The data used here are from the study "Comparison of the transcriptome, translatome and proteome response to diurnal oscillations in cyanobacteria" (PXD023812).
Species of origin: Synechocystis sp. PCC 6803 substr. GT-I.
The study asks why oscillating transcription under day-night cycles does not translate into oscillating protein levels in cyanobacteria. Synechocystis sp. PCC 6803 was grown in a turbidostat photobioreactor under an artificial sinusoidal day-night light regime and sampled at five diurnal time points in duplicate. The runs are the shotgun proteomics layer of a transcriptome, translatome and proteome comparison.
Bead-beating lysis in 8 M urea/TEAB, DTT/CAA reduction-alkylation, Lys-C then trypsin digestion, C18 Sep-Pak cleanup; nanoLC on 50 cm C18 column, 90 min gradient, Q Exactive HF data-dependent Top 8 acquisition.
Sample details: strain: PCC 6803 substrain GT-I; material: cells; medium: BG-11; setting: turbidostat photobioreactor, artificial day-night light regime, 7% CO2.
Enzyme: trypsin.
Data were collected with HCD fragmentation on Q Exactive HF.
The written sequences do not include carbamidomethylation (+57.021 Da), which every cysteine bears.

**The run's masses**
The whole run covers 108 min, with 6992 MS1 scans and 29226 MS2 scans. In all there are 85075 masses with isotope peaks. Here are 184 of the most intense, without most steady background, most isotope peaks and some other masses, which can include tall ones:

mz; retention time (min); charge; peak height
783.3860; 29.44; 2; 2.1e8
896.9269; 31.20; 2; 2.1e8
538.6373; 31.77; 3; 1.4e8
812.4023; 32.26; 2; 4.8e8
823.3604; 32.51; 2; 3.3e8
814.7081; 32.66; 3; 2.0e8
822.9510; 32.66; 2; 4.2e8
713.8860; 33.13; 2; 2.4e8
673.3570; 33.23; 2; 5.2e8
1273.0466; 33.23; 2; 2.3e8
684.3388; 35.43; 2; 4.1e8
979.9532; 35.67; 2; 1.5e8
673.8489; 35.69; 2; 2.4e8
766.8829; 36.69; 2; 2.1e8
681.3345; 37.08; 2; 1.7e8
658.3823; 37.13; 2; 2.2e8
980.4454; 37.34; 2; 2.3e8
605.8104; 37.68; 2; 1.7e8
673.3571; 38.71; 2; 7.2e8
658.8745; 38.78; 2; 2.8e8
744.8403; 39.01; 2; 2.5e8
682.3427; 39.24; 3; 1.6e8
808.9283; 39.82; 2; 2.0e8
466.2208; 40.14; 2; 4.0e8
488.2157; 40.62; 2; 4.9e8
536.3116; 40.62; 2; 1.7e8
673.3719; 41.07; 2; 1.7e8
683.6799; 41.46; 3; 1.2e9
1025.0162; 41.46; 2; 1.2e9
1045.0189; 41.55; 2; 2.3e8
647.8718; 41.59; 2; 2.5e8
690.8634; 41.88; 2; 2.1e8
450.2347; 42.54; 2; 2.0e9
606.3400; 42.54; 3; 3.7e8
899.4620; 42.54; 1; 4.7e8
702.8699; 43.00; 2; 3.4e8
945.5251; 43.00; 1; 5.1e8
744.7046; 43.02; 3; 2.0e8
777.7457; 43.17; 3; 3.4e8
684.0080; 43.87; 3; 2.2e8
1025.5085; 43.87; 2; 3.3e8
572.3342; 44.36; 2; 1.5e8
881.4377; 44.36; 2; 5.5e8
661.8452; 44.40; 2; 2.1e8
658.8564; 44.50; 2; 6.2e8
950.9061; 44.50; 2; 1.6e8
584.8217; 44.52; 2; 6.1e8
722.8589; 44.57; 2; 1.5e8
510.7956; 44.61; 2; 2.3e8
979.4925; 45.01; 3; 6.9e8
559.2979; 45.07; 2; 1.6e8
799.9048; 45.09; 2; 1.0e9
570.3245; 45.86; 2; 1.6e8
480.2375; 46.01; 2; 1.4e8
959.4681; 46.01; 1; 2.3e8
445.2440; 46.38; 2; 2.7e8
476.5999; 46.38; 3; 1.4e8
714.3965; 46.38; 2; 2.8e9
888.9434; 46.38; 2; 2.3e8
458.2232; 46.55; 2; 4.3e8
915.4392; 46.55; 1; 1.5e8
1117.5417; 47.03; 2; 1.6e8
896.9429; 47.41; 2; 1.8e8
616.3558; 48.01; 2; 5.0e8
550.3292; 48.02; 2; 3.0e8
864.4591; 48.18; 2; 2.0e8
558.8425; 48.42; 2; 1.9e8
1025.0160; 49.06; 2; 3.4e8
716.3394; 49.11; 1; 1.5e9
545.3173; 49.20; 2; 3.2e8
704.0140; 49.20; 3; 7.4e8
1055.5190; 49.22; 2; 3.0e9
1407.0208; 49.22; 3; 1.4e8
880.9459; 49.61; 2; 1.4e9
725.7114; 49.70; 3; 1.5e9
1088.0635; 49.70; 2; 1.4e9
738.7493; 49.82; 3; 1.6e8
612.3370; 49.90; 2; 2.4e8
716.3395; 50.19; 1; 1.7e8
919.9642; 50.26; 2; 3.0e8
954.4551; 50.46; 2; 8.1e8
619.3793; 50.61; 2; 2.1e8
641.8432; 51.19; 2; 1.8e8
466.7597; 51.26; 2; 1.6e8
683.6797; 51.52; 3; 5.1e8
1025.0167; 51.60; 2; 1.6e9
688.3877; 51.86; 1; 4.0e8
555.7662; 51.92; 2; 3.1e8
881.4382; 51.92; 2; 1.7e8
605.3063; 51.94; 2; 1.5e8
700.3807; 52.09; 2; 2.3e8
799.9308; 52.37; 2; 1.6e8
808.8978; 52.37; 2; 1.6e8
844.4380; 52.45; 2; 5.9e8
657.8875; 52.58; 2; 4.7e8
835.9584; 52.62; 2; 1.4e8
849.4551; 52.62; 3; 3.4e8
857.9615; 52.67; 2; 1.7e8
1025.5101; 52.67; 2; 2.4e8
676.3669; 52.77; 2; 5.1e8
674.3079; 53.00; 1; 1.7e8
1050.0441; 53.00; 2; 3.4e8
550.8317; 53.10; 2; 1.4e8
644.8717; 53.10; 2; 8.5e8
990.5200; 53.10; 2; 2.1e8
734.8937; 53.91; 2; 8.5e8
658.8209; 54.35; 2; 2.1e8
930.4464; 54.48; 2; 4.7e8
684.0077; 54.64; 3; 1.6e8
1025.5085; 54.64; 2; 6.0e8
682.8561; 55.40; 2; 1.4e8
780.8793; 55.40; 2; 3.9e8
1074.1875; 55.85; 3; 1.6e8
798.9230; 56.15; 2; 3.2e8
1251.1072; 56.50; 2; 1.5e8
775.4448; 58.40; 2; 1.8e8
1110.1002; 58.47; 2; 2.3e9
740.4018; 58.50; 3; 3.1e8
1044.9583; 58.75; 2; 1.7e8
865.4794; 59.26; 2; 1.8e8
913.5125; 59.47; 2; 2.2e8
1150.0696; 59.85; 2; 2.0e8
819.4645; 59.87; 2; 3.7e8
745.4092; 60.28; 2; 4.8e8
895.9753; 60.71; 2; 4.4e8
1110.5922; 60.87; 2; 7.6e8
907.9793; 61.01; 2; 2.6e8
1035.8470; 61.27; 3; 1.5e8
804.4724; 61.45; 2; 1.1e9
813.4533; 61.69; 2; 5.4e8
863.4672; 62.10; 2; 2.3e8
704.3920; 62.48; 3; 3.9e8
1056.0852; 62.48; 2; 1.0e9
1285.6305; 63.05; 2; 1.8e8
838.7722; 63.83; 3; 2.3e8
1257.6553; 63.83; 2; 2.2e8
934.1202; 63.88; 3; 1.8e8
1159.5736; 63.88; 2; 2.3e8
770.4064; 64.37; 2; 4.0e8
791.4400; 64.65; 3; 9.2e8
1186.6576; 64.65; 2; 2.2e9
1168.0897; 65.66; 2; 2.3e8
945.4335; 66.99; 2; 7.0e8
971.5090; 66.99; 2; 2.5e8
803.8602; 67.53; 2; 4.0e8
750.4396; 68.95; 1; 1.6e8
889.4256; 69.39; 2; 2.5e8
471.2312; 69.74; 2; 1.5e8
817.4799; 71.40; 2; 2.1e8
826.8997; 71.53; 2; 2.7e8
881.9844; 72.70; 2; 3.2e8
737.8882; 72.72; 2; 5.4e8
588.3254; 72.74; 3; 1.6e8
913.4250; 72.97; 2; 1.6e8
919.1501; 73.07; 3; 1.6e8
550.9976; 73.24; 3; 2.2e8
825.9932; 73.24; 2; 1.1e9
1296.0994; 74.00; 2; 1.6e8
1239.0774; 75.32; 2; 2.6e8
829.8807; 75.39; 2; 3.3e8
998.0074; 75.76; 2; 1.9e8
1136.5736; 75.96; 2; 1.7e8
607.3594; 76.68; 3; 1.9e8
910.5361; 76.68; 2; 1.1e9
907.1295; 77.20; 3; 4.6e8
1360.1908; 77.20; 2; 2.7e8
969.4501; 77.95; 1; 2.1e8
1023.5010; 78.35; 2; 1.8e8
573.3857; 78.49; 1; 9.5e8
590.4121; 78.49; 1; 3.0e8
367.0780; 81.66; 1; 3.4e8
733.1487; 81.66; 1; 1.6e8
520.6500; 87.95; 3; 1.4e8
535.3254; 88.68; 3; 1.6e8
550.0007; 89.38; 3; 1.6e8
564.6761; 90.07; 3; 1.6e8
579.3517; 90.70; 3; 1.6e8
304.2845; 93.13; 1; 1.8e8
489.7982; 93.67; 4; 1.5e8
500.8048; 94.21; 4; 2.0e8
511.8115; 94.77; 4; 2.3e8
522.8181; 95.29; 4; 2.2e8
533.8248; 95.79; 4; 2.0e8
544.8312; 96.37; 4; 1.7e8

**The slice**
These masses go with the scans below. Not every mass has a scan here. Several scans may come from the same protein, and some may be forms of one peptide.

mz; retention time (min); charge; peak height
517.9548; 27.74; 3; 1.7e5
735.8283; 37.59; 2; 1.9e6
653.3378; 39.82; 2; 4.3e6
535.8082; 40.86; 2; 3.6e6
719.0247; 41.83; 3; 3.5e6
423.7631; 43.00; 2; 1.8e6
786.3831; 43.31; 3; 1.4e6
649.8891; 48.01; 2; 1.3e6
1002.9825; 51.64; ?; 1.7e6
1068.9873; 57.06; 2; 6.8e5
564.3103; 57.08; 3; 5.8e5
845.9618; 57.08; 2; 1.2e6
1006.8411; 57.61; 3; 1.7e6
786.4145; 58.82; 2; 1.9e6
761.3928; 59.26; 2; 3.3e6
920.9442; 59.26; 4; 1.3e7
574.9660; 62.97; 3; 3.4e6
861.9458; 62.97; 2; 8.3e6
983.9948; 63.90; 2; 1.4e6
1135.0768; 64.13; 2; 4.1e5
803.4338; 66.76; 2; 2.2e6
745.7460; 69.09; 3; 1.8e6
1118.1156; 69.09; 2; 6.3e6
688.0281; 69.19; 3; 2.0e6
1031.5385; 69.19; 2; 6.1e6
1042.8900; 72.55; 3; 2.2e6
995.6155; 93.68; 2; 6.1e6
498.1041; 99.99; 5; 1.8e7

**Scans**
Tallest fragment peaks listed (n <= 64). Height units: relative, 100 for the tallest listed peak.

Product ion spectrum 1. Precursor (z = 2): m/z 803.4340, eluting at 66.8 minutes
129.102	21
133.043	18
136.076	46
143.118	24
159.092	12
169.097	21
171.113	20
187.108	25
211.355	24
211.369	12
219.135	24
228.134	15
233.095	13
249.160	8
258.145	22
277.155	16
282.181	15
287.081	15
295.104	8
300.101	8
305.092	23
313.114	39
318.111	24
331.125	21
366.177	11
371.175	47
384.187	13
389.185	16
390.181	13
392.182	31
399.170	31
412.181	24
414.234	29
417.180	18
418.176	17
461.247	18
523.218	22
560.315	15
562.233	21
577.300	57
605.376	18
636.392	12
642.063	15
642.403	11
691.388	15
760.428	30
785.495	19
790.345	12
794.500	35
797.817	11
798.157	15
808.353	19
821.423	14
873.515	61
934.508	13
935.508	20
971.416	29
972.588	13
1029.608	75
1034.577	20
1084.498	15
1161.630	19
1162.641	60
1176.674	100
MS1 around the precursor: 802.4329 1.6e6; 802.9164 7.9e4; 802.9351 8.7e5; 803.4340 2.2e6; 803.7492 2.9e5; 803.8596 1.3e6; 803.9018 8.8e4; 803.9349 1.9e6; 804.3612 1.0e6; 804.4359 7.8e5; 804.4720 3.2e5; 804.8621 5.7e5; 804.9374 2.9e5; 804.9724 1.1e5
Fragment assignments: 461.25 = y4, 560.32 = y5, 760.43 = y7, 873.52 = y8, 972.59 = y9, 1029.61 = y10, 1176.67 = y11, 331.13 = b3, 313.11 = b3-H2O, 412.18 = b4-H2O, 258.15 = VTG internal
Assignment: ENSVFGVLSLVTGQR
Certainty: 99%
Source protein: Global nitrogen regulator (ntcA, P33779)
Likely also present: EMGVYLDYICSGLS/2 at m/z 803.86, with 219.14 = y2, 318.11 = b3, 417.18 = b4, 523.22 = y5, 808.35 = b7, 971.42 = b8, 1084.50 = b9

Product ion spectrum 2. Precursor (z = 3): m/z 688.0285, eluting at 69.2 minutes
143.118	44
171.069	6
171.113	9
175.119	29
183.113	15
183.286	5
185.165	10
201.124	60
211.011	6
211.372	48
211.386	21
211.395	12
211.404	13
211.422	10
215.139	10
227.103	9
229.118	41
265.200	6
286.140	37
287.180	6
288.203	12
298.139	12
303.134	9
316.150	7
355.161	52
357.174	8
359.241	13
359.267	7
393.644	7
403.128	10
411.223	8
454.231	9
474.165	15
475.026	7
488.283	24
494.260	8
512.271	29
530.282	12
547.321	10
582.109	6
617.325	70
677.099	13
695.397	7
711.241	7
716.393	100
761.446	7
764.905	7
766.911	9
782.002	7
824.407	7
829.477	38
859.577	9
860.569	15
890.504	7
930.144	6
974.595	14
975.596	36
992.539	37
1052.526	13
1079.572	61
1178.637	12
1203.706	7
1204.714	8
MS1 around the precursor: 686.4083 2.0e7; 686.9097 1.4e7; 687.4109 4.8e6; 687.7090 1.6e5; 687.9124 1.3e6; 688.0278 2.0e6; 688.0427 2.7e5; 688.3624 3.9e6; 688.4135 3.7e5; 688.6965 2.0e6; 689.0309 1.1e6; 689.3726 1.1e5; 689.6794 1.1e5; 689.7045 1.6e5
Fragment assignments: 175.12 = y1, 288.20 = y2, 359.24 = y3, 488.28 = y4, 617.33 = y5, 716.39 = y6, 829.48 = y7, 992.54 = y8, 1079.57 = y9, 1178.64 = y10, 229.12 = b2, 316.15 = b3, 530.28 = b5, 298.14 = b3-H2O, 411.22 = b4-H2O, 512.27 = b5-H2O, 1052.53 = b10-H2O, 201.12 = a2, 215.14 = LT internal, 227.10 = PE internal, 355.16 = PEQ internal, 357.17 = EQV internal, 454.23 = PEQV internal
Assignment: EVSLTPEQVSYLVEEAIR
Certainty: 99%
Source protein: Magnesium-chelatase subunit ChlD (chlD, P72772)

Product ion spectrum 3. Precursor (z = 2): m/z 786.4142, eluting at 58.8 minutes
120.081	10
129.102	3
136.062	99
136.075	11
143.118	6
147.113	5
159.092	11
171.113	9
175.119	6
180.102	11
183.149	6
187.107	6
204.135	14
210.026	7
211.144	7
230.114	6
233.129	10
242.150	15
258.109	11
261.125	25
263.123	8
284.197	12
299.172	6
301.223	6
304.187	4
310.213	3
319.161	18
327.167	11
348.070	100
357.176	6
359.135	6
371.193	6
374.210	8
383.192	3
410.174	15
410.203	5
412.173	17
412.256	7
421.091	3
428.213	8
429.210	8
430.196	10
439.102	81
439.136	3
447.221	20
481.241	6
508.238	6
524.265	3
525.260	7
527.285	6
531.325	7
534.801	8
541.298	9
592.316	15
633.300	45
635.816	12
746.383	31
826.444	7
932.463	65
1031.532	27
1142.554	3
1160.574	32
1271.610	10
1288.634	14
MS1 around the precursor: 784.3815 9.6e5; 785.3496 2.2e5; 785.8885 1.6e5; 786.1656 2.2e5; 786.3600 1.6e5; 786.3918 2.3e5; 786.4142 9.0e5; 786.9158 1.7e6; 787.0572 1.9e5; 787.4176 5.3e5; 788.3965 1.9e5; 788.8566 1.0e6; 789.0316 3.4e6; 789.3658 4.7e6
Fragment assignments: 147.11 = y1, 204.14 = y2, 319.16 = y3, 447.22 = y4, 633.30 = y5, 746.38 = y6, 932.46 = y7, 1031.53 = y8, 1160.57 = y9, 1288.63 = y10, 171.11 = b2, 284.20 = b3, 412.26 = b4, 541.30 = b5, 826.44 = b7, 129.10 = y1-H2O, 187.11 = y2-NH3, 429.21 = y4-H2O, 430.20 = y4-NH3, 1142.55 = y9-H2O, 1271.61 = y10-NH3, 635.82 = y10-H2O^2+, 143.12 = a2, 299.17 = GIQ internal, 357.18 = QEV internal, 371.19 = IQE internal, 428.21 = GIQE internal, 159.09 = Imm-W
Assignment: LGIQEVWLWQDGK
Certainty: 99%
Source protein: Slr1315 protein (slr1315, P72589)

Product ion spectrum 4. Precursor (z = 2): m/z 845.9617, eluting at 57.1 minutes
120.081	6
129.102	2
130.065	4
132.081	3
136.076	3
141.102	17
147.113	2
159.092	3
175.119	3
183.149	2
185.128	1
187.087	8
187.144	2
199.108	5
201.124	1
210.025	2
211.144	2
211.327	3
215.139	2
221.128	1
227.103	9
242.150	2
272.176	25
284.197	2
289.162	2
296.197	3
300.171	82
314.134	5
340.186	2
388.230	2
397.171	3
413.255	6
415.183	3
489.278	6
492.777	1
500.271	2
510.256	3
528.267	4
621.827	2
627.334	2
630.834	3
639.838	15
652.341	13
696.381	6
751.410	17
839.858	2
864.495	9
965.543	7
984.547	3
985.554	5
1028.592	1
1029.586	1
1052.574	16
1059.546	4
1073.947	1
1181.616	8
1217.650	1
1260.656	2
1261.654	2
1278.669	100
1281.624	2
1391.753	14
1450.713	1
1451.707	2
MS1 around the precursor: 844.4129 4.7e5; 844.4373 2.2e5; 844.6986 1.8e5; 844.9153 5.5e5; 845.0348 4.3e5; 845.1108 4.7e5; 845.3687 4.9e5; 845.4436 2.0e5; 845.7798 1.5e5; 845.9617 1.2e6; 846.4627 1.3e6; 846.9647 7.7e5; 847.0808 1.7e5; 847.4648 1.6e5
Fragment assignments: 175.12 = y1, 289.16 = y2, 388.23 = y3, 489.28 = y4, 652.34 = y5, 751.41 = y6, 864.50 = y7, 965.54 = y8, 1052.57 = y9, 1181.62 = y10, 1278.67 = y11, 639.84 = y11^2+, 1391.75 = y12, 696.38 = y12^2+, 300.17 = b2, 413.26 = b3, 1260.66 = y11-H2O, 1261.65 = y11-NH3, 630.83 = y11-H2O^2+, 272.18 = a2, 183.15 = LP-CO internal, 187.14 = TI-CO internal, 199.11 = PE-CO internal, 201.12 = TV internal, 211.14 = LP internal, 215.14 = TI internal, 227.10 = PE internal, 314.13 = PES internal, 340.19 = LPE internal, 415.18 = PEST internal, 528.27 = PESTI internal, 627.33 = PESTIV internal, 136.08 = Imm-Y, 159.09 = Imm-W
Assignment: LWLPESTIVYTVNR
Certainty: 99%
Source protein: Carboxyl-terminal-processing protease (ctpA, Q55669)

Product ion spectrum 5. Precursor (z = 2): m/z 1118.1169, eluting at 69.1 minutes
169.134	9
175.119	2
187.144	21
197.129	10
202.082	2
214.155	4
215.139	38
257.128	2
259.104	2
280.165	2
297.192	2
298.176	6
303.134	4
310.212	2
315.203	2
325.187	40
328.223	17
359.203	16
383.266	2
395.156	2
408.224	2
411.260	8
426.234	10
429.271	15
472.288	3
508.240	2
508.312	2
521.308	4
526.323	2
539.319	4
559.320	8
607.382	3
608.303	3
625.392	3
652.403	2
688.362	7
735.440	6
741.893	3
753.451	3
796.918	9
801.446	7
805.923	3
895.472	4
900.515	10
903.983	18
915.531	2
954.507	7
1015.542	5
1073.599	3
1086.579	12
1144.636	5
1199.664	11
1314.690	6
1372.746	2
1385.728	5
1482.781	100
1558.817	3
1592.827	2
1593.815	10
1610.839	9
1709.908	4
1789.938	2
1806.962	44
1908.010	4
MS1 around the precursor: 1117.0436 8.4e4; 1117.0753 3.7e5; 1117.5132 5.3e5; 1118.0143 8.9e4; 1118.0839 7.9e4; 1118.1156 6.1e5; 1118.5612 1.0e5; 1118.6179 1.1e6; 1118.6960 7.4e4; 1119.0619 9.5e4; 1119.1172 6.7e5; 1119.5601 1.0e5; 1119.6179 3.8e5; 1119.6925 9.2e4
Fragment assignments: 175.12 = y1, 359.20 = y3, 472.29 = y4, 559.32 = y5, 688.36 = y6, 801.45 = y7, 900.52 = y8, 1015.54 = y9, 1086.58 = y10, 1199.66 = y11, 1314.69 = y12, 1385.73 = y13, 1482.78 = y14, 741.89 = y14^2+, 1610.84 = y15, 805.92 = y15^2+, 1709.91 = y16, 1806.96 = y17, 903.98 = y17^2+, 1908.01 = y18, 954.51 = y18^2+, 215.14 = b2, 328.22 = b3, 429.27 = b4, 526.32 = b5, 625.39 = b6, 753.45 = b7, 1592.83 = y15-H2O, 1593.82 = y15-NH3, 796.92 = y15-H2O^2+, 1789.94 = y17-NH3, 895.47 = y17-NH3^2+, 197.13 = b2-H2O, 310.21 = b3-H2O, 411.26 = b4-H2O, 508.31 = b5-H2O, 607.38 = b6-H2O, 735.44 = b7-H2O, 187.14 = a2, 280.17 = TPV-H2O internal, 298.18 = TPV internal, 325.19 = PVQ internal, 426.23 = TPVQ internal, 608.30 = PVQPAD internal
Assignment: TILTPVQPADIADVIESLPSR
Certainty: 99%
Source protein: Magnesium transporter MgtE (mgtE, P73368)

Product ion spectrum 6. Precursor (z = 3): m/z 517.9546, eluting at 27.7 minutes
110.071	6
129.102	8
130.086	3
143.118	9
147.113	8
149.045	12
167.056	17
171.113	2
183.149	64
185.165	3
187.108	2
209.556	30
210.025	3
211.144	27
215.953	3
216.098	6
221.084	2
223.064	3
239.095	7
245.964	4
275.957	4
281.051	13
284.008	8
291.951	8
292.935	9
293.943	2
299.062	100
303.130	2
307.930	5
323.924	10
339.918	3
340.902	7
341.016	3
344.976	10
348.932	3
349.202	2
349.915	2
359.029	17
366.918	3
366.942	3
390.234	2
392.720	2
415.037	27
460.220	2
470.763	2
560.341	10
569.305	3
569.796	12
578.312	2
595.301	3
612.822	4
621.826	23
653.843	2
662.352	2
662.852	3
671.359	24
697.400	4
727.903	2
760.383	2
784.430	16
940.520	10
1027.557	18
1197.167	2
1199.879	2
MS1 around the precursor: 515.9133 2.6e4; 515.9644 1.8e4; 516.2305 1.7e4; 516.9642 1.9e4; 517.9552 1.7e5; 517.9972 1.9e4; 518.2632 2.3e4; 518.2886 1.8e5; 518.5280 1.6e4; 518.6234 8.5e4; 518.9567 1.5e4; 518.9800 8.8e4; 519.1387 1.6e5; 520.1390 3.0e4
Fragment assignments: 147.11 = y1, 390.23 = y4, 560.34 = y6, 697.40 = y7, 349.20 = y7^2+, 784.43 = y8, 392.72 = y8^2+, 940.52 = y10, 470.76 = y10^2+, 1027.56 = y11, 578.31 = y12^2+, 621.83 = y13^2+, 671.36 = y14^2+, 727.90 = y15^2+, 211.14 = b2, 653.84 = b14^2+, 129.10 = y1-H2O, 130.09 = y1-NH3, 187.11 = y4-NH3^2+, 569.31 = y12-H2O^2+, 569.80 = y12-NH3^2+, 612.82 = y13-H2O^2+, 662.35 = y14-H2O^2+, 662.85 = y14-NH3^2+, 595.30 = b6-NH3, 183.15 = a2, 143.12 = GL-CO internal, 171.11 = GL internal, 216.10 = SQ internal, 303.13 = SQS internal, 110.07 = Imm-H
Assignment: PIVSQSGVSHGLSGVK
Certainty: 99%
Source protein: UDP-glucose 6-dehydrogenase (slr1299, P72834)

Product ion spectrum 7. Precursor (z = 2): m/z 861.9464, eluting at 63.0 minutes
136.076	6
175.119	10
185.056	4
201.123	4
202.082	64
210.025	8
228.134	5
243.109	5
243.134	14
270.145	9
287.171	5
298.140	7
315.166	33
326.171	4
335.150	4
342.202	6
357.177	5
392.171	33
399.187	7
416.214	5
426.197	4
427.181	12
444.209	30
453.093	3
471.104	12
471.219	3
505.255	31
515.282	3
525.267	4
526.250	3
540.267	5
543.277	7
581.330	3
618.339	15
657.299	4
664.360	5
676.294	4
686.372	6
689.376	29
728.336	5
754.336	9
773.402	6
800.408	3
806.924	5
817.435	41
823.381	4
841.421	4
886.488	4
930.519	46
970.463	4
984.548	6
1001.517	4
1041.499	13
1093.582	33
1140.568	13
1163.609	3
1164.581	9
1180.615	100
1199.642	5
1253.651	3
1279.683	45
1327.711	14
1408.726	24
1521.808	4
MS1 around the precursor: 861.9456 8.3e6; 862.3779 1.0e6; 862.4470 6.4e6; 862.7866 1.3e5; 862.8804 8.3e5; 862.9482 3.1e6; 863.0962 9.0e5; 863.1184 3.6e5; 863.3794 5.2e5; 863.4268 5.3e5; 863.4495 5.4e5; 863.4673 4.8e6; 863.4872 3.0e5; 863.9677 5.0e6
Fragment assignments: 175.12 = y1, 335.15 = y2, 392.17 = y3, 505.26 = y4, 618.34 = y5, 689.38 = y6, 817.44 = y7, 930.52 = y8, 1093.58 = y9, 1180.62 = y10, 1279.68 = y11, 1408.73 = y12, 1521.81 = y13, 202.08 = b2, 315.17 = b3, 444.21 = b4, 543.28 = b5, 800.41 = y7-NH3, 185.06 = b2-NH3, 298.14 = b3-NH3, 426.20 = b4-H2O, 427.18 = b4-NH3, 525.27 = b5-H2O, 526.25 = b5-NH3, 287.17 = a3, 416.21 = a4, 515.28 = a5, 228.13 = NL internal, 243.13 = LE internal, 342.20 = LEV internal, 357.18 = NLE internal, 136.08 = Imm-Y
Assignment: SNLEVSYLQAILGCR
Certainty: 99%
Source protein: Chaperone protein DnaJ 1 (dnaJ1, Q55505)

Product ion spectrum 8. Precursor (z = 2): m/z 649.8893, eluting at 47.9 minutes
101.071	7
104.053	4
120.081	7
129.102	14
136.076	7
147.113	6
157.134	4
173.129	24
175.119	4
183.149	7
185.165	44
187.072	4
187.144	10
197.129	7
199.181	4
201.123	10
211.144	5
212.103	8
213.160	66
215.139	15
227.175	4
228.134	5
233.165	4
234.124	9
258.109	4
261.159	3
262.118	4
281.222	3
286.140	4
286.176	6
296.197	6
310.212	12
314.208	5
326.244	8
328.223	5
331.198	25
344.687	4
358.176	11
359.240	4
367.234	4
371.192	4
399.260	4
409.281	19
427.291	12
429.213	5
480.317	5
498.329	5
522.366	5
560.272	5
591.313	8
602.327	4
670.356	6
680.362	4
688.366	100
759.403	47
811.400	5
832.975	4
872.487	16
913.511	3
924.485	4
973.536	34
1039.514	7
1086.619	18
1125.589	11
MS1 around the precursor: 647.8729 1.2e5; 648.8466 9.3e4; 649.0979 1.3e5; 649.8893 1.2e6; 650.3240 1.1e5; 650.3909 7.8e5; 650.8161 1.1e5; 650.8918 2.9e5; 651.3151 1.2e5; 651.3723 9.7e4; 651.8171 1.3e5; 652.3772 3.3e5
Fragment assignments: 147.11 = y1, 331.20 = y3, 591.31 = y5, 688.37 = y6, 344.69 = y6^2+, 759.40 = y7, 872.49 = y8, 973.54 = y9, 1086.62 = y10, 213.16 = b2, 326.24 = b3, 427.29 = b4, 129.10 = y1-H2O, 670.36 = y6-H2O, 409.28 = b4-H2O, 522.37 = b5-H2O, 185.17 = a2, 187.14 = IT-CO internal, 197.13 = IT-H2O internal, 199.18 = LI-CO internal, 215.14 = IT internal, 227.18 = LI internal, 286.18 = TIA internal, 310.21 = LIT-H2O internal, 328.22 = LIT internal, 358.18 = PPY internal, 399.26 = ITIA internal, 429.21 = APPY internal, 136.08 = Imm-Y
Assignment: VLITIAPPYPSK
Certainty: 99%
Source protein: Sll5066 protein (sll5066, Q6ZER4)

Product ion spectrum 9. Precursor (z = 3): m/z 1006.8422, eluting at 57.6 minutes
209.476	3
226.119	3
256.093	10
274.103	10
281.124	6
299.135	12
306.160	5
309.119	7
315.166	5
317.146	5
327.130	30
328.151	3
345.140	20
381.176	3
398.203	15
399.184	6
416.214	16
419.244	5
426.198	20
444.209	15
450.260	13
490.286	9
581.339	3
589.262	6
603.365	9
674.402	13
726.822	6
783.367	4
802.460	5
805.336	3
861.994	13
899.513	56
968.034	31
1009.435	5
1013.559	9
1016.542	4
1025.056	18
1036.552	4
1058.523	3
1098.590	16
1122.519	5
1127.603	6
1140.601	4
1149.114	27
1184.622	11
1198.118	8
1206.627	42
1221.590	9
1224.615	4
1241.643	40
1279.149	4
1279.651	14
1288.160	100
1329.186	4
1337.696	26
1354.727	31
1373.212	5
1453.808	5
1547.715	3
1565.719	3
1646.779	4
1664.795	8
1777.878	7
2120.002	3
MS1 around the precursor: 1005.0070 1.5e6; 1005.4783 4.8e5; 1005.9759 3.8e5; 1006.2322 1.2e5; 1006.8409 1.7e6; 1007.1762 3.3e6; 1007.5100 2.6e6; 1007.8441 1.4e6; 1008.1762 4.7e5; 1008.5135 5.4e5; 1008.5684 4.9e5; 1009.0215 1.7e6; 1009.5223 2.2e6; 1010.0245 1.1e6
Fragment assignments: 306.16 = y2, 419.24 = y3, 490.29 = y4, 603.37 = y5, 674.40 = y6, 802.46 = y7, 899.51 = y8, 450.26 = y8^2+, 1013.56 = y9, 1127.60 = y10, 1184.62 = y11, 1241.64 = y12, 1354.73 = y13, 1453.81 = y14, 861.99 = y16^2+, 968.03 = y18^2+, 1025.06 = y19^2+, 1098.59 = y20^2+, 1149.11 = y21^2+, 1206.63 = y22^2+, 1288.16 = y23^2+, 1337.70 = y24^2+, 1373.21 = y25^2+, 274.10 = b3, 345.14 = b4, 444.21 = b5, 726.82 = b13^2+, 1565.72 = b14, 783.37 = b14^2+, 1664.80 = b15, 1777.88 = b16, 2120.00 = b20, 1224.62 = y12-NH3, 1016.54 = y19-NH3^2+, 1140.60 = y21-NH3^2+, 1198.12 = y22-NH3^2+, 1279.15 = y23-H2O^2+, 1279.65 = y23-NH3^2+, 1329.19 = y24-NH3^2+, 256.09 = b3-H2O, 327.13 = b4-H2O, 426.20 = b5-H2O, 589.26 = b6-H2O, 805.34 = b8-H2O, 1547.72 = b14-H2O, 1646.78 = b15-H2O, 317.15 = a4, 416.21 = a5, 226.12 = PQ internal, 315.17 = GSAV internal, 581.34 = PDRIV internal
Assignment: EGSAVYDTFNPDRIVLGGNNPQALALMR
Certainty: 99%
Source protein: UDP-glucose 6-dehydrogenase (slr1299, P72834)

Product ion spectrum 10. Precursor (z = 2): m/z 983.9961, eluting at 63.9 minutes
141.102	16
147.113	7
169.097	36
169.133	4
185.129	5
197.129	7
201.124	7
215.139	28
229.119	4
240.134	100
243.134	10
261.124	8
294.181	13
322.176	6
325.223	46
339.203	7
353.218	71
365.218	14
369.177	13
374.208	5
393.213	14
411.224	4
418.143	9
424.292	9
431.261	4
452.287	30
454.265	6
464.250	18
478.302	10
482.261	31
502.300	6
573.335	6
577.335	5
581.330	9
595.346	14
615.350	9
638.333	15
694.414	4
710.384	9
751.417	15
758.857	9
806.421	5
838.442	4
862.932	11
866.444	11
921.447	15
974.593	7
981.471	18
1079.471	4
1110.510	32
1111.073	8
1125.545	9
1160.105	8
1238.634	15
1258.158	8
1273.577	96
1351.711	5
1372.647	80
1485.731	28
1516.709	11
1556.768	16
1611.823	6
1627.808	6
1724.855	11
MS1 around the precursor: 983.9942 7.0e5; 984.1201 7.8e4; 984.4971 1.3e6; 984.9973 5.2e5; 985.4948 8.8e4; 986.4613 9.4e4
Fragment assignments: 147.11 = y1, 294.18 = y2, 365.22 = y3, 478.30 = y4, 638.33 = y5, 751.42 = y6, 866.44 = y7, 981.47 = y8, 1110.51 = y9, 1273.58 = y10, 1372.65 = y11, 1485.73 = y12, 1556.77 = y13, 1627.81 = y14, 1724.86 = y15, 862.93 = y15^2+, 243.13 = b2, 411.22 = b4, 482.26 = b5, 595.35 = b6, 694.41 = b7, 322.18 = b3-H2O, 393.21 = b4-H2O, 464.25 = b5-H2O, 577.34 = b6-H2O, 215.14 = a2, 454.27 = a5, 141.10 = PA-CO internal, 169.10 = PA internal, 185.13 = AI internal, 201.12 = DL-CO internal, 229.12 = DL internal, 240.13 = PAA internal, 353.22 = IPAA internal, 452.29 = PAAIV internal, 615.35 = PAAIVY internal
Assignment: EIPAAIVYEDDLCLAFK
Certainty: 99%
Source protein: Uncharacterized HIT-like protein slr1234 (slr1234, P73481)

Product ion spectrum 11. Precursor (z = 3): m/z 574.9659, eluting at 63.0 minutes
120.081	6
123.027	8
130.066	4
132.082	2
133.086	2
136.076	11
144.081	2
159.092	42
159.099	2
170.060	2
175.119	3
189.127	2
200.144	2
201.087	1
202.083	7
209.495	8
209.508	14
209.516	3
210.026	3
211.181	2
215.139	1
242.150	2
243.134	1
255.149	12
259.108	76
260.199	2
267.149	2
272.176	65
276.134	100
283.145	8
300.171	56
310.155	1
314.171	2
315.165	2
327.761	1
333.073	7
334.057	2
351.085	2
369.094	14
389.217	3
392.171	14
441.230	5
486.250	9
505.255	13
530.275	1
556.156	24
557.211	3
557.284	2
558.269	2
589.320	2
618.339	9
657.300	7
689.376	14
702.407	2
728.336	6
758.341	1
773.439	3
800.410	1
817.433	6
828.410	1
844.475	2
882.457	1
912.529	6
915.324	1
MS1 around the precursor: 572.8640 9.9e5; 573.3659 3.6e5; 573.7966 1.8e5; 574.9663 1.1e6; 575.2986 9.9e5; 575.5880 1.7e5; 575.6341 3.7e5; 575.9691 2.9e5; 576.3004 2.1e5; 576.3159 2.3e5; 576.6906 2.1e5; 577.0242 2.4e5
Same neutral mass as scan 7, at another charge and at about the same time. Recurring here: that scan's b2, b3, y1, y3, y4, y5, y6 and y7.
Fragment assignments: 175.12 = y1, 392.17 = y3, 505.26 = y4, 618.34 = y5, 689.38 = y6, 817.43 = y7, 202.08 = b2, 315.17 = b3, 800.41 = y7-NH3, 136.08 = Imm-Y
Assignment: SNLEVSYLQAILGCR
Certainty: 90%
Source protein: Chaperone protein DnaJ 1 (dnaJ1, Q55505)

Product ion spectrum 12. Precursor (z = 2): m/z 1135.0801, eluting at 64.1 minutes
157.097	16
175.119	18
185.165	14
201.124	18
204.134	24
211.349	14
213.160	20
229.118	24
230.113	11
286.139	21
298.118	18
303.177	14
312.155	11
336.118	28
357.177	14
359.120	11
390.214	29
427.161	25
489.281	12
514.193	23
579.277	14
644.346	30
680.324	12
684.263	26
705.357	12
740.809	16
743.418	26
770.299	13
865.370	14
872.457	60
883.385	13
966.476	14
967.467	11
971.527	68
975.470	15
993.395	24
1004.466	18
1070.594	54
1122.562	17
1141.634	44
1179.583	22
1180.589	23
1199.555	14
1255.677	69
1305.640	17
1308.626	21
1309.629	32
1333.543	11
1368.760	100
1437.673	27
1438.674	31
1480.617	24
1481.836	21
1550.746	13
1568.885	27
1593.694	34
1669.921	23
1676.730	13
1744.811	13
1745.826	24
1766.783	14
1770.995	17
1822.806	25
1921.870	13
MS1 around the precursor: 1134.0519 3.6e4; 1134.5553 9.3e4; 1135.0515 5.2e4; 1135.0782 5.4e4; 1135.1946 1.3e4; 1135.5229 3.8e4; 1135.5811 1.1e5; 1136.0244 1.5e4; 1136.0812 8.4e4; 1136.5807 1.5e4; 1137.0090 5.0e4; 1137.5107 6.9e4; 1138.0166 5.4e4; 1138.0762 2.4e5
Fragment assignments: 175.12 = y1, 303.18 = y2, 644.35 = y5, 743.42 = y6, 872.46 = y7, 971.53 = y8, 1070.59 = y9, 1141.63 = y10, 1255.68 = y11, 1368.76 = y12, 1481.84 = y13, 1568.89 = y14, 1669.92 = y15, 336.12 = b3, 1199.56 = b11, 770.30 = b7-H2O, 883.39 = b8-H2O, 201.12 = SI internal, 229.12 = VE internal
Assignment: DYGYTTSILNAVVEVNQVQR
Certainty: 99%
Source protein: UDP-glucose 6-dehydrogenase (slr1299, P72834)

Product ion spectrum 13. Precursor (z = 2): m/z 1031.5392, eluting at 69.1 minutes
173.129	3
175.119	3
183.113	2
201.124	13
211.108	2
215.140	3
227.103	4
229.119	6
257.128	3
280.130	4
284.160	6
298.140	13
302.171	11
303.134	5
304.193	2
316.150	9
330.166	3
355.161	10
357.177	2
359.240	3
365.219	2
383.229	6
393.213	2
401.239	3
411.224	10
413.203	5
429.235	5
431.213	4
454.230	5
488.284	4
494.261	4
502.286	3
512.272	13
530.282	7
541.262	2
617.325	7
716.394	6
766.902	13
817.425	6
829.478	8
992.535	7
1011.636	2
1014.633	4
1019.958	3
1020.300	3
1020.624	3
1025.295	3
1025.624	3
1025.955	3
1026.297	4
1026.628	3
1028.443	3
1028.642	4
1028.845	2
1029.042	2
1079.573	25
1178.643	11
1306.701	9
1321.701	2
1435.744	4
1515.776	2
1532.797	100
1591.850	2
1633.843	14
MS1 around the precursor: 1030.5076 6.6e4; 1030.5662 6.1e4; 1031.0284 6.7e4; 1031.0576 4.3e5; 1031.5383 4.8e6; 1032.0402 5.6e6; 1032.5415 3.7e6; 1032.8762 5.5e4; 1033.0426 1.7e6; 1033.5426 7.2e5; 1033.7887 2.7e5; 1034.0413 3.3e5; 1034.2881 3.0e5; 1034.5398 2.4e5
The same neutral mass as scan 2, at another charge and at about the same time. The peaks in common include scan 2's y3, y4, y5, y6, y7, y8, y9 and y10.
Fragment assignments: 175.12 = y1, 359.24 = y3, 488.28 = y4, 617.33 = y5, 716.39 = y6, 829.48 = y7, 992.54 = y8, 1079.57 = y9, 1178.64 = y10, 1306.70 = y11, 1435.74 = y12, 1532.80 = y13, 766.90 = y13^2+, 1633.84 = y14, 817.43 = y14^2+, 229.12 = b2, 316.15 = b3, 429.24 = b4, 530.28 = b5, 1515.78 = y13-NH3, 211.11 = b2-H2O, 298.14 = b3-H2O, 411.22 = b4-H2O, 512.27 = b5-H2O, 201.12 = a2, 401.24 = a4, 502.29 = a5, 215.14 = LT internal, 227.10 = PE internal, 284.16 = SLT-H2O internal, 302.17 = SLT internal, 355.16 = PEQ internal, 357.18 = EQV internal, 454.23 = PEQV internal, 541.26 = PEQVS internal
Assignment: EVSLTPEQVSYLVEEAIR
Certainty: 99%
Source protein: Magnesium-chelatase subunit ChlD (chlD, P72772)

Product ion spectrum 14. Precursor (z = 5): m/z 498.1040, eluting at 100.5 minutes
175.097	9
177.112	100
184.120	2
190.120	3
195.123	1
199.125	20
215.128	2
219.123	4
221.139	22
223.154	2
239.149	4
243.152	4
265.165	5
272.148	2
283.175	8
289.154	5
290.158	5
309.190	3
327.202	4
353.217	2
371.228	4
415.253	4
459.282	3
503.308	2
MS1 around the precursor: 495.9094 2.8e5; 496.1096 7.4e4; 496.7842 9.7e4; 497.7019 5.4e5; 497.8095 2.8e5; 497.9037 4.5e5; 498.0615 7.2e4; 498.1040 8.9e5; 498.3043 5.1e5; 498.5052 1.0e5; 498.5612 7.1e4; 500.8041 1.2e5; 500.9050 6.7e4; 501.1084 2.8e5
Fragment assignments: -
Assignment: unknown

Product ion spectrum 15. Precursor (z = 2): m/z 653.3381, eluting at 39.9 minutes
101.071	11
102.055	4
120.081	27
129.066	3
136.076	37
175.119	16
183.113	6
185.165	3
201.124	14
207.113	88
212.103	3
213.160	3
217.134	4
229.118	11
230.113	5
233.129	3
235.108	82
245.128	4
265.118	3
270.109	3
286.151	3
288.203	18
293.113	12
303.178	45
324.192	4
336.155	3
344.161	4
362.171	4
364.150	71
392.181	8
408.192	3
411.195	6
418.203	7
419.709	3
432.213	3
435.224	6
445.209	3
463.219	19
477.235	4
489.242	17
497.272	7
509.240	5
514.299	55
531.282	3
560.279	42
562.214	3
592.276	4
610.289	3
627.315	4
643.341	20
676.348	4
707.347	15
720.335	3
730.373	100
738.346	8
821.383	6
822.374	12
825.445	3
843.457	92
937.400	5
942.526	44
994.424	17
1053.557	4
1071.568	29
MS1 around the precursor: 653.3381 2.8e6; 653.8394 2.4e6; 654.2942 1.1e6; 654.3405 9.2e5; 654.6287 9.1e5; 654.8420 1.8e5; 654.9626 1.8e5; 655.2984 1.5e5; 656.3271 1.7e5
Fragment assignments: 175.12 = y1, 288.20 = y2, 514.30 = y4, 643.34 = y5, 730.37 = y6, 843.46 = y7, 942.53 = y8, 1071.57 = y9, 235.11 = b2, 364.15 = b3, 463.22 = b4, 497.27 = y4-NH3, 825.45 = y7-H2O, 1053.56 = y9-H2O, 445.21 = b4-H2O, 207.11 = a2, 336.16 = a3, 435.22 = a4, 183.11 = LS-H2O internal, 185.17 = VL-CO internal, 201.12 = LS internal, 213.16 = VL internal, 229.12 = EV internal, 265.12 = YE-CO internal, 293.11 = YE internal, 392.18 = YEV internal, 102.06 = Imm-E, 136.08 = Imm-Y
Assignment: AYEVLSEPEIR
Certainty: 99%
Source protein: Chaperone protein DnaJ 1 (dnaJ1, Q55505)

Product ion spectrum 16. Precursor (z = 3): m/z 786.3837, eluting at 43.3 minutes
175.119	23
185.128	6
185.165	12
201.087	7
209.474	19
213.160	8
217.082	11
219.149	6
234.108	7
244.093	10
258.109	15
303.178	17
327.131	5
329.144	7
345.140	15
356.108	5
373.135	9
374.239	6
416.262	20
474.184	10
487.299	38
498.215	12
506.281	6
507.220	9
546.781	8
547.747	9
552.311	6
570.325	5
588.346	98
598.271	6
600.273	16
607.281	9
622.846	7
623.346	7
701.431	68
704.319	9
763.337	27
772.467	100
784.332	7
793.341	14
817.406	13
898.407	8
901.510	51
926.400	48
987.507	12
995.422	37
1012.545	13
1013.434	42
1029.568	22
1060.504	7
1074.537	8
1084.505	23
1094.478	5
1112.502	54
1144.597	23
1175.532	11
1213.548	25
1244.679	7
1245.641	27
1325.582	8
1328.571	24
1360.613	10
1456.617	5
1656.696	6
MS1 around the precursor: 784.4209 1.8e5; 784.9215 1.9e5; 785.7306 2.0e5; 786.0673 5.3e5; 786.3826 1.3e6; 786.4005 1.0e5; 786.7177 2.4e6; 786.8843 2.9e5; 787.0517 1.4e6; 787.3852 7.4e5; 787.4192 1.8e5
Fragment assignments: 175.12 = y1, 303.18 = y2, 416.26 = y3, 487.30 = y4, 588.35 = y5, 701.43 = y6, 772.47 = y7, 901.51 = y8, 1029.57 = y9, 1144.60 = y10, 1245.64 = y11, 244.09 = b3, 600.27 = b6, 763.34 = b7, 926.40 = b8, 1013.43 = b9, 507.22 = b9^2+, 1112.50 = b10, 1213.55 = b11, 607.28 = b11^2+, 1328.57 = b12, 793.34 = b14^2+, 1012.55 = y9-NH3, 506.28 = y9-H2O^2+, 995.42 = b9-H2O, 498.22 = b9-H2O^2+, 547.75 = b10-H2O^2+, 598.27 = b11-H2O^2+, 784.33 = b14-H2O^2+, 898.41 = a8, 1084.51 = a10, 185.13 = AI internal, 201.09 = AE internal, 217.08 = TD internal, 258.11 = QE internal, 327.13 = TDQ-H2O internal, 329.14 = QEA internal, 345.14 = TDQ internal, 373.14 = DQE internal, 474.18 = TDQE internal
Assignment: DAGRAEYYSVTDQEAITALQR
Certainty: 99%
Source protein: Tryptophan synthase beta chain (trpB, Q59992)

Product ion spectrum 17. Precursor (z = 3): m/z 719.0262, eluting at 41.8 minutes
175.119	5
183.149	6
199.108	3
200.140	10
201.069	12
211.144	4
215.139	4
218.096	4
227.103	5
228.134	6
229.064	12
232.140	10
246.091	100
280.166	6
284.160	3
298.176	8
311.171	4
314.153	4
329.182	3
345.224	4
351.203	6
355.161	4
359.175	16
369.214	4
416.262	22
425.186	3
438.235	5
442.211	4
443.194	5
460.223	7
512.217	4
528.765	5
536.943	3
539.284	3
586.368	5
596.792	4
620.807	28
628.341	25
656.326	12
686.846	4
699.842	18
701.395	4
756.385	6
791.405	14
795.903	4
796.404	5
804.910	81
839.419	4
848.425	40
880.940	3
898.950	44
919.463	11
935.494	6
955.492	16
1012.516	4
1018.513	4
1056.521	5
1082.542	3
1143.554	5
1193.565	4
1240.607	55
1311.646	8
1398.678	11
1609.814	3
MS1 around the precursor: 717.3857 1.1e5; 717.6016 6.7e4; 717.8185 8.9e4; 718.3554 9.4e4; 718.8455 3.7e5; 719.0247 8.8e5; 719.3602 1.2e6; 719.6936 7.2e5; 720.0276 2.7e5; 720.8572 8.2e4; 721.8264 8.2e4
Fragment assignments: 175.12 = y1, 232.14 = y2, 345.22 = y3, 416.26 = y4, 628.34 = y6, 791.41 = y7, 919.46 = y8, 1056.52 = y9, 528.77 = y9^2+, 1143.55 = y10, 1240.61 = y11, 620.81 = y11^2+, 1311.65 = y12, 656.33 = y12^2+, 1398.68 = y13, 699.84 = y13^2+, 756.39 = y14^2+, 804.91 = y15^2+, 848.43 = y16^2+, 898.95 = y17^2+, 955.49 = y18^2+, 246.09 = b2, 359.18 = b3, 460.22 = b4, 1012.52 = b10, 795.90 = y15-H2O^2+, 796.40 = y15-NH3^2+, 839.42 = y16-H2O^2+, 229.06 = b2-NH3, 442.21 = b4-H2O, 443.19 = b4-NH3, 218.10 = a2, 183.15 = PL-CO internal, 200.14 = NI-CO internal, 211.14 = PL internal, 215.14 = IT internal, 228.13 = NI internal, 280.17 = SPL-H2O internal, 298.18 = SPL internal, 311.17 = NIT-H2O internal, 329.18 = NIT internal, 369.21 = PLSA internal
Assignment: MNITSPLSAPSHQYPDALGR
Certainty: 99%
Source protein: Tryptophan synthase beta chain (trpB, Q59992)

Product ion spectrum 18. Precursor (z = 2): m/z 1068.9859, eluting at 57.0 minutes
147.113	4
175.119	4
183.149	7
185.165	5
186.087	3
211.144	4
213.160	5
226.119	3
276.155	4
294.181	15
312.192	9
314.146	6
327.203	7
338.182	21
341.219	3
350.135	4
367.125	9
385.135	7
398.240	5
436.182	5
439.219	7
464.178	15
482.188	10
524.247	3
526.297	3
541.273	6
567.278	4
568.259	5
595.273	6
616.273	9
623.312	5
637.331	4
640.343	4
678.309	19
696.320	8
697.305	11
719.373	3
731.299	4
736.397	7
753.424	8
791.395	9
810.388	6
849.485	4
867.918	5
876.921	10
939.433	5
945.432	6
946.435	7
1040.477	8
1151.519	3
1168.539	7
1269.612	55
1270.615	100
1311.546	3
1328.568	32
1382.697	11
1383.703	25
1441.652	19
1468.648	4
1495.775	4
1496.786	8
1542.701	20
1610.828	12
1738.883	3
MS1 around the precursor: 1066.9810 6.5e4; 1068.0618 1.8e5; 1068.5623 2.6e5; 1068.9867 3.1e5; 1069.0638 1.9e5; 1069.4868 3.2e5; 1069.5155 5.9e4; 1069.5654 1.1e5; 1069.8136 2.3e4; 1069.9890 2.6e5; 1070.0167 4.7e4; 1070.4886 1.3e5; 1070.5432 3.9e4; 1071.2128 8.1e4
Fragment assignments: 147.11 = y1, 276.16 = y2, 439.22 = y3, 568.26 = y4, 697.31 = y5, 810.39 = y6, 939.43 = y7, 1040.48 = y8, 1168.54 = y9, 1328.57 = y10, 1441.65 = y11, 1542.70 = y12, 876.92 = y14^2+, 385.14 = b4, 482.19 = b5, 595.27 = b6, 696.32 = b7, 1151.52 = y9-NH3, 1311.55 = y10-NH3, 867.92 = y14-H2O^2+, 367.13 = b4-H2O, 464.18 = b5-H2O, 678.31 = b7-H2O, 791.40 = b8-H2O, 567.28 = a6, 294.18 = PLT-H2O internal, 312.19 = PLT internal
Assignment: [Gln->pyro-Glu]-QGESPLTLCQTEIEEYEK
Certainty: 99%
Source protein: CDP-glucose-4,6-dehydratase (rfbG, P72886)
Likely also present: IVNAQNLLPQVTIDYDYR/2 at m/z 1068.06, with 175.12 = y1, 213.16 = b2, 327.20 = b3, 338.18 = y2, 398.24 = b4, 526.30 = b5, 616.27 = y4, 640.34 = b6, 731.30 = y5, 753.42 = b7, 945.43 = y7, 1269.61 = y10, 1382.70 = y11, 1495.78 = y12

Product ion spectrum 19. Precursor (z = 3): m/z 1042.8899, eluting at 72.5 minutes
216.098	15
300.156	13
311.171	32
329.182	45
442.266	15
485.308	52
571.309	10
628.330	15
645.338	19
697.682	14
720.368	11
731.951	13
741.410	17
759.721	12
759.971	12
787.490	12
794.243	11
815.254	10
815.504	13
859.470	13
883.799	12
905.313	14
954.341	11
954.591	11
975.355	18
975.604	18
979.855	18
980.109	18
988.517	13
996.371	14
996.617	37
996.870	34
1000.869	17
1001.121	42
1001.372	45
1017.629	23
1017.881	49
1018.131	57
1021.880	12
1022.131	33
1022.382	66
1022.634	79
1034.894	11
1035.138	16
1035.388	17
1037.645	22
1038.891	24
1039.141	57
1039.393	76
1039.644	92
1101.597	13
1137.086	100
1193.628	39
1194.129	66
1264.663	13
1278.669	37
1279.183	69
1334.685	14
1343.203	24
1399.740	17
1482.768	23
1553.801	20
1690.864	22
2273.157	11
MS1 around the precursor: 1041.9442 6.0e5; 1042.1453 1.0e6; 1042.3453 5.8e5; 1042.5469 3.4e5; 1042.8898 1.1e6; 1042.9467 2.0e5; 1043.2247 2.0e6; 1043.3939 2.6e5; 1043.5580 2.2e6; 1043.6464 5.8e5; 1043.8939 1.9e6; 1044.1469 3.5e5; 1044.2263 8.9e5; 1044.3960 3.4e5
Fragment assignments: 485.31 = y4, 645.34 = y5, 859.47 = y7, 988.52 = y8, 1101.60 = y9, 1264.66 = y10, 1482.77 = y12, 1553.80 = y13, 1690.86 = y14, 2273.16 = y20, 1137.09 = y20^2+, 1193.63 = y21^2+, 1278.67 = y23^2+, 1343.20 = y24^2+, 1399.74 = y25^2+, 329.18 = b3, 442.27 = b4, 571.31 = b5, 628.33 = b6, 741.41 = b7, 1334.69 = y24-NH3^2+, 311.17 = b3-H2O, 300.16 = LEG internal, 1194.13 = y21^2+ iso1
Assignment: LSQLEGIIPALETAHAFAYLETLCPQLK
Certainty: 99%
Source protein: Tryptophan synthase beta chain (trpB, Q59992)

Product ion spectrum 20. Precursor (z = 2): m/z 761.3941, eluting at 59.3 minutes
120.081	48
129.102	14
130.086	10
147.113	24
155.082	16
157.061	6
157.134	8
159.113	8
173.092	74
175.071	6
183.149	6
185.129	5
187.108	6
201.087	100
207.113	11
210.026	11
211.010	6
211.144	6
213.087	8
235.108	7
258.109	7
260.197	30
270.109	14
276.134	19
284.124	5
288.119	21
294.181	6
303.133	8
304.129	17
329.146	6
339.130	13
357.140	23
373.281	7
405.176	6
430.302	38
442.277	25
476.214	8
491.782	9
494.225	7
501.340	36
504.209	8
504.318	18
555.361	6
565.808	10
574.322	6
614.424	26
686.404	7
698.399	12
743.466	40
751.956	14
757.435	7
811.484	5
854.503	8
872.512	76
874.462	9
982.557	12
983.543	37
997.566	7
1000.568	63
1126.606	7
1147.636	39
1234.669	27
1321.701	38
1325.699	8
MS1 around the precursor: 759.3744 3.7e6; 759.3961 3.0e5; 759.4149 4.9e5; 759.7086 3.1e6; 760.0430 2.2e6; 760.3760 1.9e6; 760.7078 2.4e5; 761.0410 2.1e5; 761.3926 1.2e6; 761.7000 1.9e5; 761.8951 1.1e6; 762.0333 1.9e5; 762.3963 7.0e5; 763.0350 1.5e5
Fragment assignments: 147.11 = y1, 260.20 = y2, 373.28 = y3, 430.30 = y4, 501.34 = y5, 614.42 = y6, 743.47 = y7, 872.51 = y8, 1000.57 = y9, 1147.64 = y10, 574.32 = y10^2+, 1234.67 = y11, 1321.70 = y12, 201.09 = b2, 288.12 = b3, 129.10 = y1-H2O, 130.09 = y1-NH3, 854.50 = y8-H2O, 982.56 = y9-H2O, 983.54 = y9-NH3, 491.78 = y9-H2O^2+, 565.81 = y10-NH3^2+, 270.11 = b3-H2O, 357.14 = b4-H2O, 504.21 = b5-H2O, 173.09 = a2, 157.06 = SS-H2O internal, 157.13 = LA-CO internal, 175.07 = SS internal, 185.13 = LA internal, 207.11 = SF-CO internal, 235.11 = SF internal, 258.11 = QE internal, 276.13 = FQ internal, 405.18 = FQE internal, 120.08 = Imm-F
Assignment: AESSFQEELAGLLK
Certainty: 99%
Source protein: Tryptophan synthase beta chain (trpB, Q59992)

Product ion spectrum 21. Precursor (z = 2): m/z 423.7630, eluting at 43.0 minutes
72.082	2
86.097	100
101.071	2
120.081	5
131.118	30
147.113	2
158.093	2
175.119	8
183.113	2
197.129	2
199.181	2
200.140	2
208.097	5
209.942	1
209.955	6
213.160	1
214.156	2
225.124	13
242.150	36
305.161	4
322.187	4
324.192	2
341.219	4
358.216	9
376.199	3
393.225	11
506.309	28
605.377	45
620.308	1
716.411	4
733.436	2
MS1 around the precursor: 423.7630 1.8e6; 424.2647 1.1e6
Fragment assignments: 175.12 = y1, 322.19 = y2, 393.23 = y3, 506.31 = y4, 605.38 = y5, 733.44 = y6, 242.15 = b2, 341.22 = b3, 158.09 = y1-NH3, 305.16 = y2-NH3, 376.20 = y3-NH3, 716.41 = y6-NH3, 225.12 = b2-NH3, 324.19 = b3-NH3, 214.16 = a2, 213.16 = VL internal, 72.08 = Imm-V, 86.10 = Imm-L/I, 101.07 = Imm-Q, 120.08 = Imm-F
Assignment: LQVLAFR
Certainty: 99%
Source protein: Magnesium transporter MgtE (mgtE, P73368)

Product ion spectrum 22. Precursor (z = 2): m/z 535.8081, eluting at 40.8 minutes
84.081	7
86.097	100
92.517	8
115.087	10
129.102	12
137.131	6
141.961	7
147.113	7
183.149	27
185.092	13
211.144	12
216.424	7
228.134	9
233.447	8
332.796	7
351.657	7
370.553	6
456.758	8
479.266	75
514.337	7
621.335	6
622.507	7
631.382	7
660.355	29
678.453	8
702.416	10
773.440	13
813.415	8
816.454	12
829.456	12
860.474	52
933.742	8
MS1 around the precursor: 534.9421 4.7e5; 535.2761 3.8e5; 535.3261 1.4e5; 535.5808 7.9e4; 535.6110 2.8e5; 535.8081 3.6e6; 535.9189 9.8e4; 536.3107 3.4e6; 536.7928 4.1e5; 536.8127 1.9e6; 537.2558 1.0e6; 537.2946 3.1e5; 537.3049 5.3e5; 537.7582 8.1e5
Fragment assignments: 147.11 = y1, 660.36 = y6, 773.44 = y7, 860.47 = y8, 479.27 = y9^2+, 211.14 = b2, 129.10 = y1-H2O, 183.15 = a2, 185.09 = PS internal, 84.08 = Imm-K-NH3, 86.10 = Imm-L/I
Assignment: LPSLEAEIAK
Certainty: 99%
Source protein: UPF0150 protein ssl0259 (ssl0259, P74458)

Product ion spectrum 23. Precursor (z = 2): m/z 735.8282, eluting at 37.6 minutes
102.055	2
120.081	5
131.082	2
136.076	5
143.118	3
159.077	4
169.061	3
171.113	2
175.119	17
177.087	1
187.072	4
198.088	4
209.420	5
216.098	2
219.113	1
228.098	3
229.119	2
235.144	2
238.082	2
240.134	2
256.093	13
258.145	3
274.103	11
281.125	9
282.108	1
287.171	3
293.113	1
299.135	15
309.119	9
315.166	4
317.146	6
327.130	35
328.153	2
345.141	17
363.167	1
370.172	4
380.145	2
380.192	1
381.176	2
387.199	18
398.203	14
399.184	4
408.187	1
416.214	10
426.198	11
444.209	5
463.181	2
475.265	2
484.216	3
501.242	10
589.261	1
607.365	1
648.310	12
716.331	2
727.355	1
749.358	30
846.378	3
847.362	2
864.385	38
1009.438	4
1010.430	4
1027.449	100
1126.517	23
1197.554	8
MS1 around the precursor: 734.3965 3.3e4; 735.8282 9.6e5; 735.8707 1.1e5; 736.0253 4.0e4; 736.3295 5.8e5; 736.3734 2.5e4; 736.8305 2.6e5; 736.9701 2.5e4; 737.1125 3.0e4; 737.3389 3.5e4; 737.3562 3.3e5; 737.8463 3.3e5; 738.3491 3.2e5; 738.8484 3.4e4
Relative to scan 9, the neutral mass is about 1547.86 Da lighter. Recurring here: scan 9's b3, b4 and b5.
Fragment assignments: 175.12 = y1, 387.20 = y3, 501.24 = y4, 648.31 = y5, 749.36 = y6, 864.39 = y7, 1027.45 = y8, 1126.52 = y9, 1197.55 = y10, 187.07 = b2, 274.10 = b3, 345.14 = b4, 444.21 = b5, 370.17 = y3-NH3, 484.22 = y4-NH3, 846.38 = y7-H2O, 847.36 = y7-NH3, 1009.44 = y8-H2O, 1010.43 = y8-NH3, 169.06 = b2-H2O, 256.09 = b3-H2O, 327.13 = b4-H2O, 426.20 = b5-H2O, 589.26 = b6-H2O, 102.06 = a1, 159.08 = a2, 317.15 = a4, 416.21 = a5, 143.12 = AV-CO internal, 171.11 = AV internal, 198.09 = GSA-H2O internal, 216.10 = GSA internal, 240.13 = SAV-H2O internal, 258.15 = SAV internal, 315.17 = GSAV internal, 363.17 = TFN internal, 380.15 = YDT internal, 120.08 = Imm-F, 136.08 = Imm-Y
Assignment: EGSAVYDTFNPDR
Certainty: 99%
Source protein: UDP-glucose 6-dehydrogenase (slr1299, P72834)

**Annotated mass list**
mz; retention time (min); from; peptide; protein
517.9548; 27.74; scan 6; PIVSQSGVSHGLSGVK; UDP-glucose 6-dehydrogenase (P72834)
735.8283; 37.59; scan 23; EGSAVYDTFNPDR; UDP-glucose 6-dehydrogenase (P72834)
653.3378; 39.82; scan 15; AYEVLSEPEIR; dnaJ1
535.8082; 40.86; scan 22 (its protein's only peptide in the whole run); LPSLEAEIAK; ssl0259 (rests on one peptide)
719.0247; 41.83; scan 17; MNITSPLSAPSHQYPDALGR; trpB
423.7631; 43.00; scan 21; LQVLAFR; mgtE
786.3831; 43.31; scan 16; DAGRAEYYSVTDQEAITALQR; trpB
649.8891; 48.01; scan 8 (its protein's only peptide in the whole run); VLITIAPPYPSK; Sll5066 protein (Q6ZER4) (rests on one peptide)
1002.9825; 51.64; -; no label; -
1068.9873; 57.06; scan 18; [Gln->pyro-Glu]-QGESPLTLCQTEIEEYEK; rfbG
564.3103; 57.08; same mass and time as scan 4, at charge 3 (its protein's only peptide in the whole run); LWLPESTIVYTVNR; ctpA (rests on one peptide)
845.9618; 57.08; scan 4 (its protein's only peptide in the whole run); LWLPESTIVYTVNR; ctpA (rests on one peptide)
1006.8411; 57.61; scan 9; EGSAVYDTFNPDRIVLGGNNPQALALMR; UDP-glucose 6-dehydrogenase (P72834)
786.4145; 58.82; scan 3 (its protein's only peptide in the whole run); LGIQEVWLWQDGK; Slr1315 protein (P72589) (rests on one peptide)
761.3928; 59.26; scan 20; AESSFQEELAGLLK; trpB
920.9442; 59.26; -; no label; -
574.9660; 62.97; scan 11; SNLEVSYLQAILGCR; dnaJ1
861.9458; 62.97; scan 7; SNLEVSYLQAILGCR; dnaJ1
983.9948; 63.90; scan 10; EIPAAIVYEDDLCLAFK; slr1234
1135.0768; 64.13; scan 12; DYGYTTSILNAVVEVNQVQR; UDP-glucose 6-dehydrogenase (P72834)
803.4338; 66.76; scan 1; ENSVFGVLSLVTGQR; ntcA
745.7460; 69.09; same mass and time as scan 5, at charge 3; TILTPVQPADIADVIESLPSR; mgtE
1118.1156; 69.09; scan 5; TILTPVQPADIADVIESLPSR; mgtE
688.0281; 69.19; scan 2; EVSLTPEQVSYLVEEAIR; chlD
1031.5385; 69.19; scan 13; EVSLTPEQVSYLVEEAIR; chlD
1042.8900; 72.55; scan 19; LSQLEGIIPALETAHAFAYLETLCPQLK; trpB
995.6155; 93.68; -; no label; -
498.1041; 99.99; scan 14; no label; -

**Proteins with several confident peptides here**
- Scans 5 and 21: 2 peptides of Magnesium transporter MgtE (mgtE, P73368). These scans cover residues 39-66 of its 463 residues.
- Scans 6, 9, 12 and 23: 4 peptides of UDP-glucose 6-dehydrogenase (slr1299, P72834). These scans cover residues 165-192, 296-315 and 372-387 of its 453 residues.
- Scans 7, 11 and 15: 2 peptides of Chaperone protein DnaJ 1 (dnaJ1, Q55505). These scans cover residues 51-61 and 274-288 of its 377 residues.
- Scans 16, 17, 19 and 20: 4 peptides of Tryptophan synthase beta chain (trpB, Q59992). These scans cover residues 1-20, 49-62 and 336-384 of its 412 residues.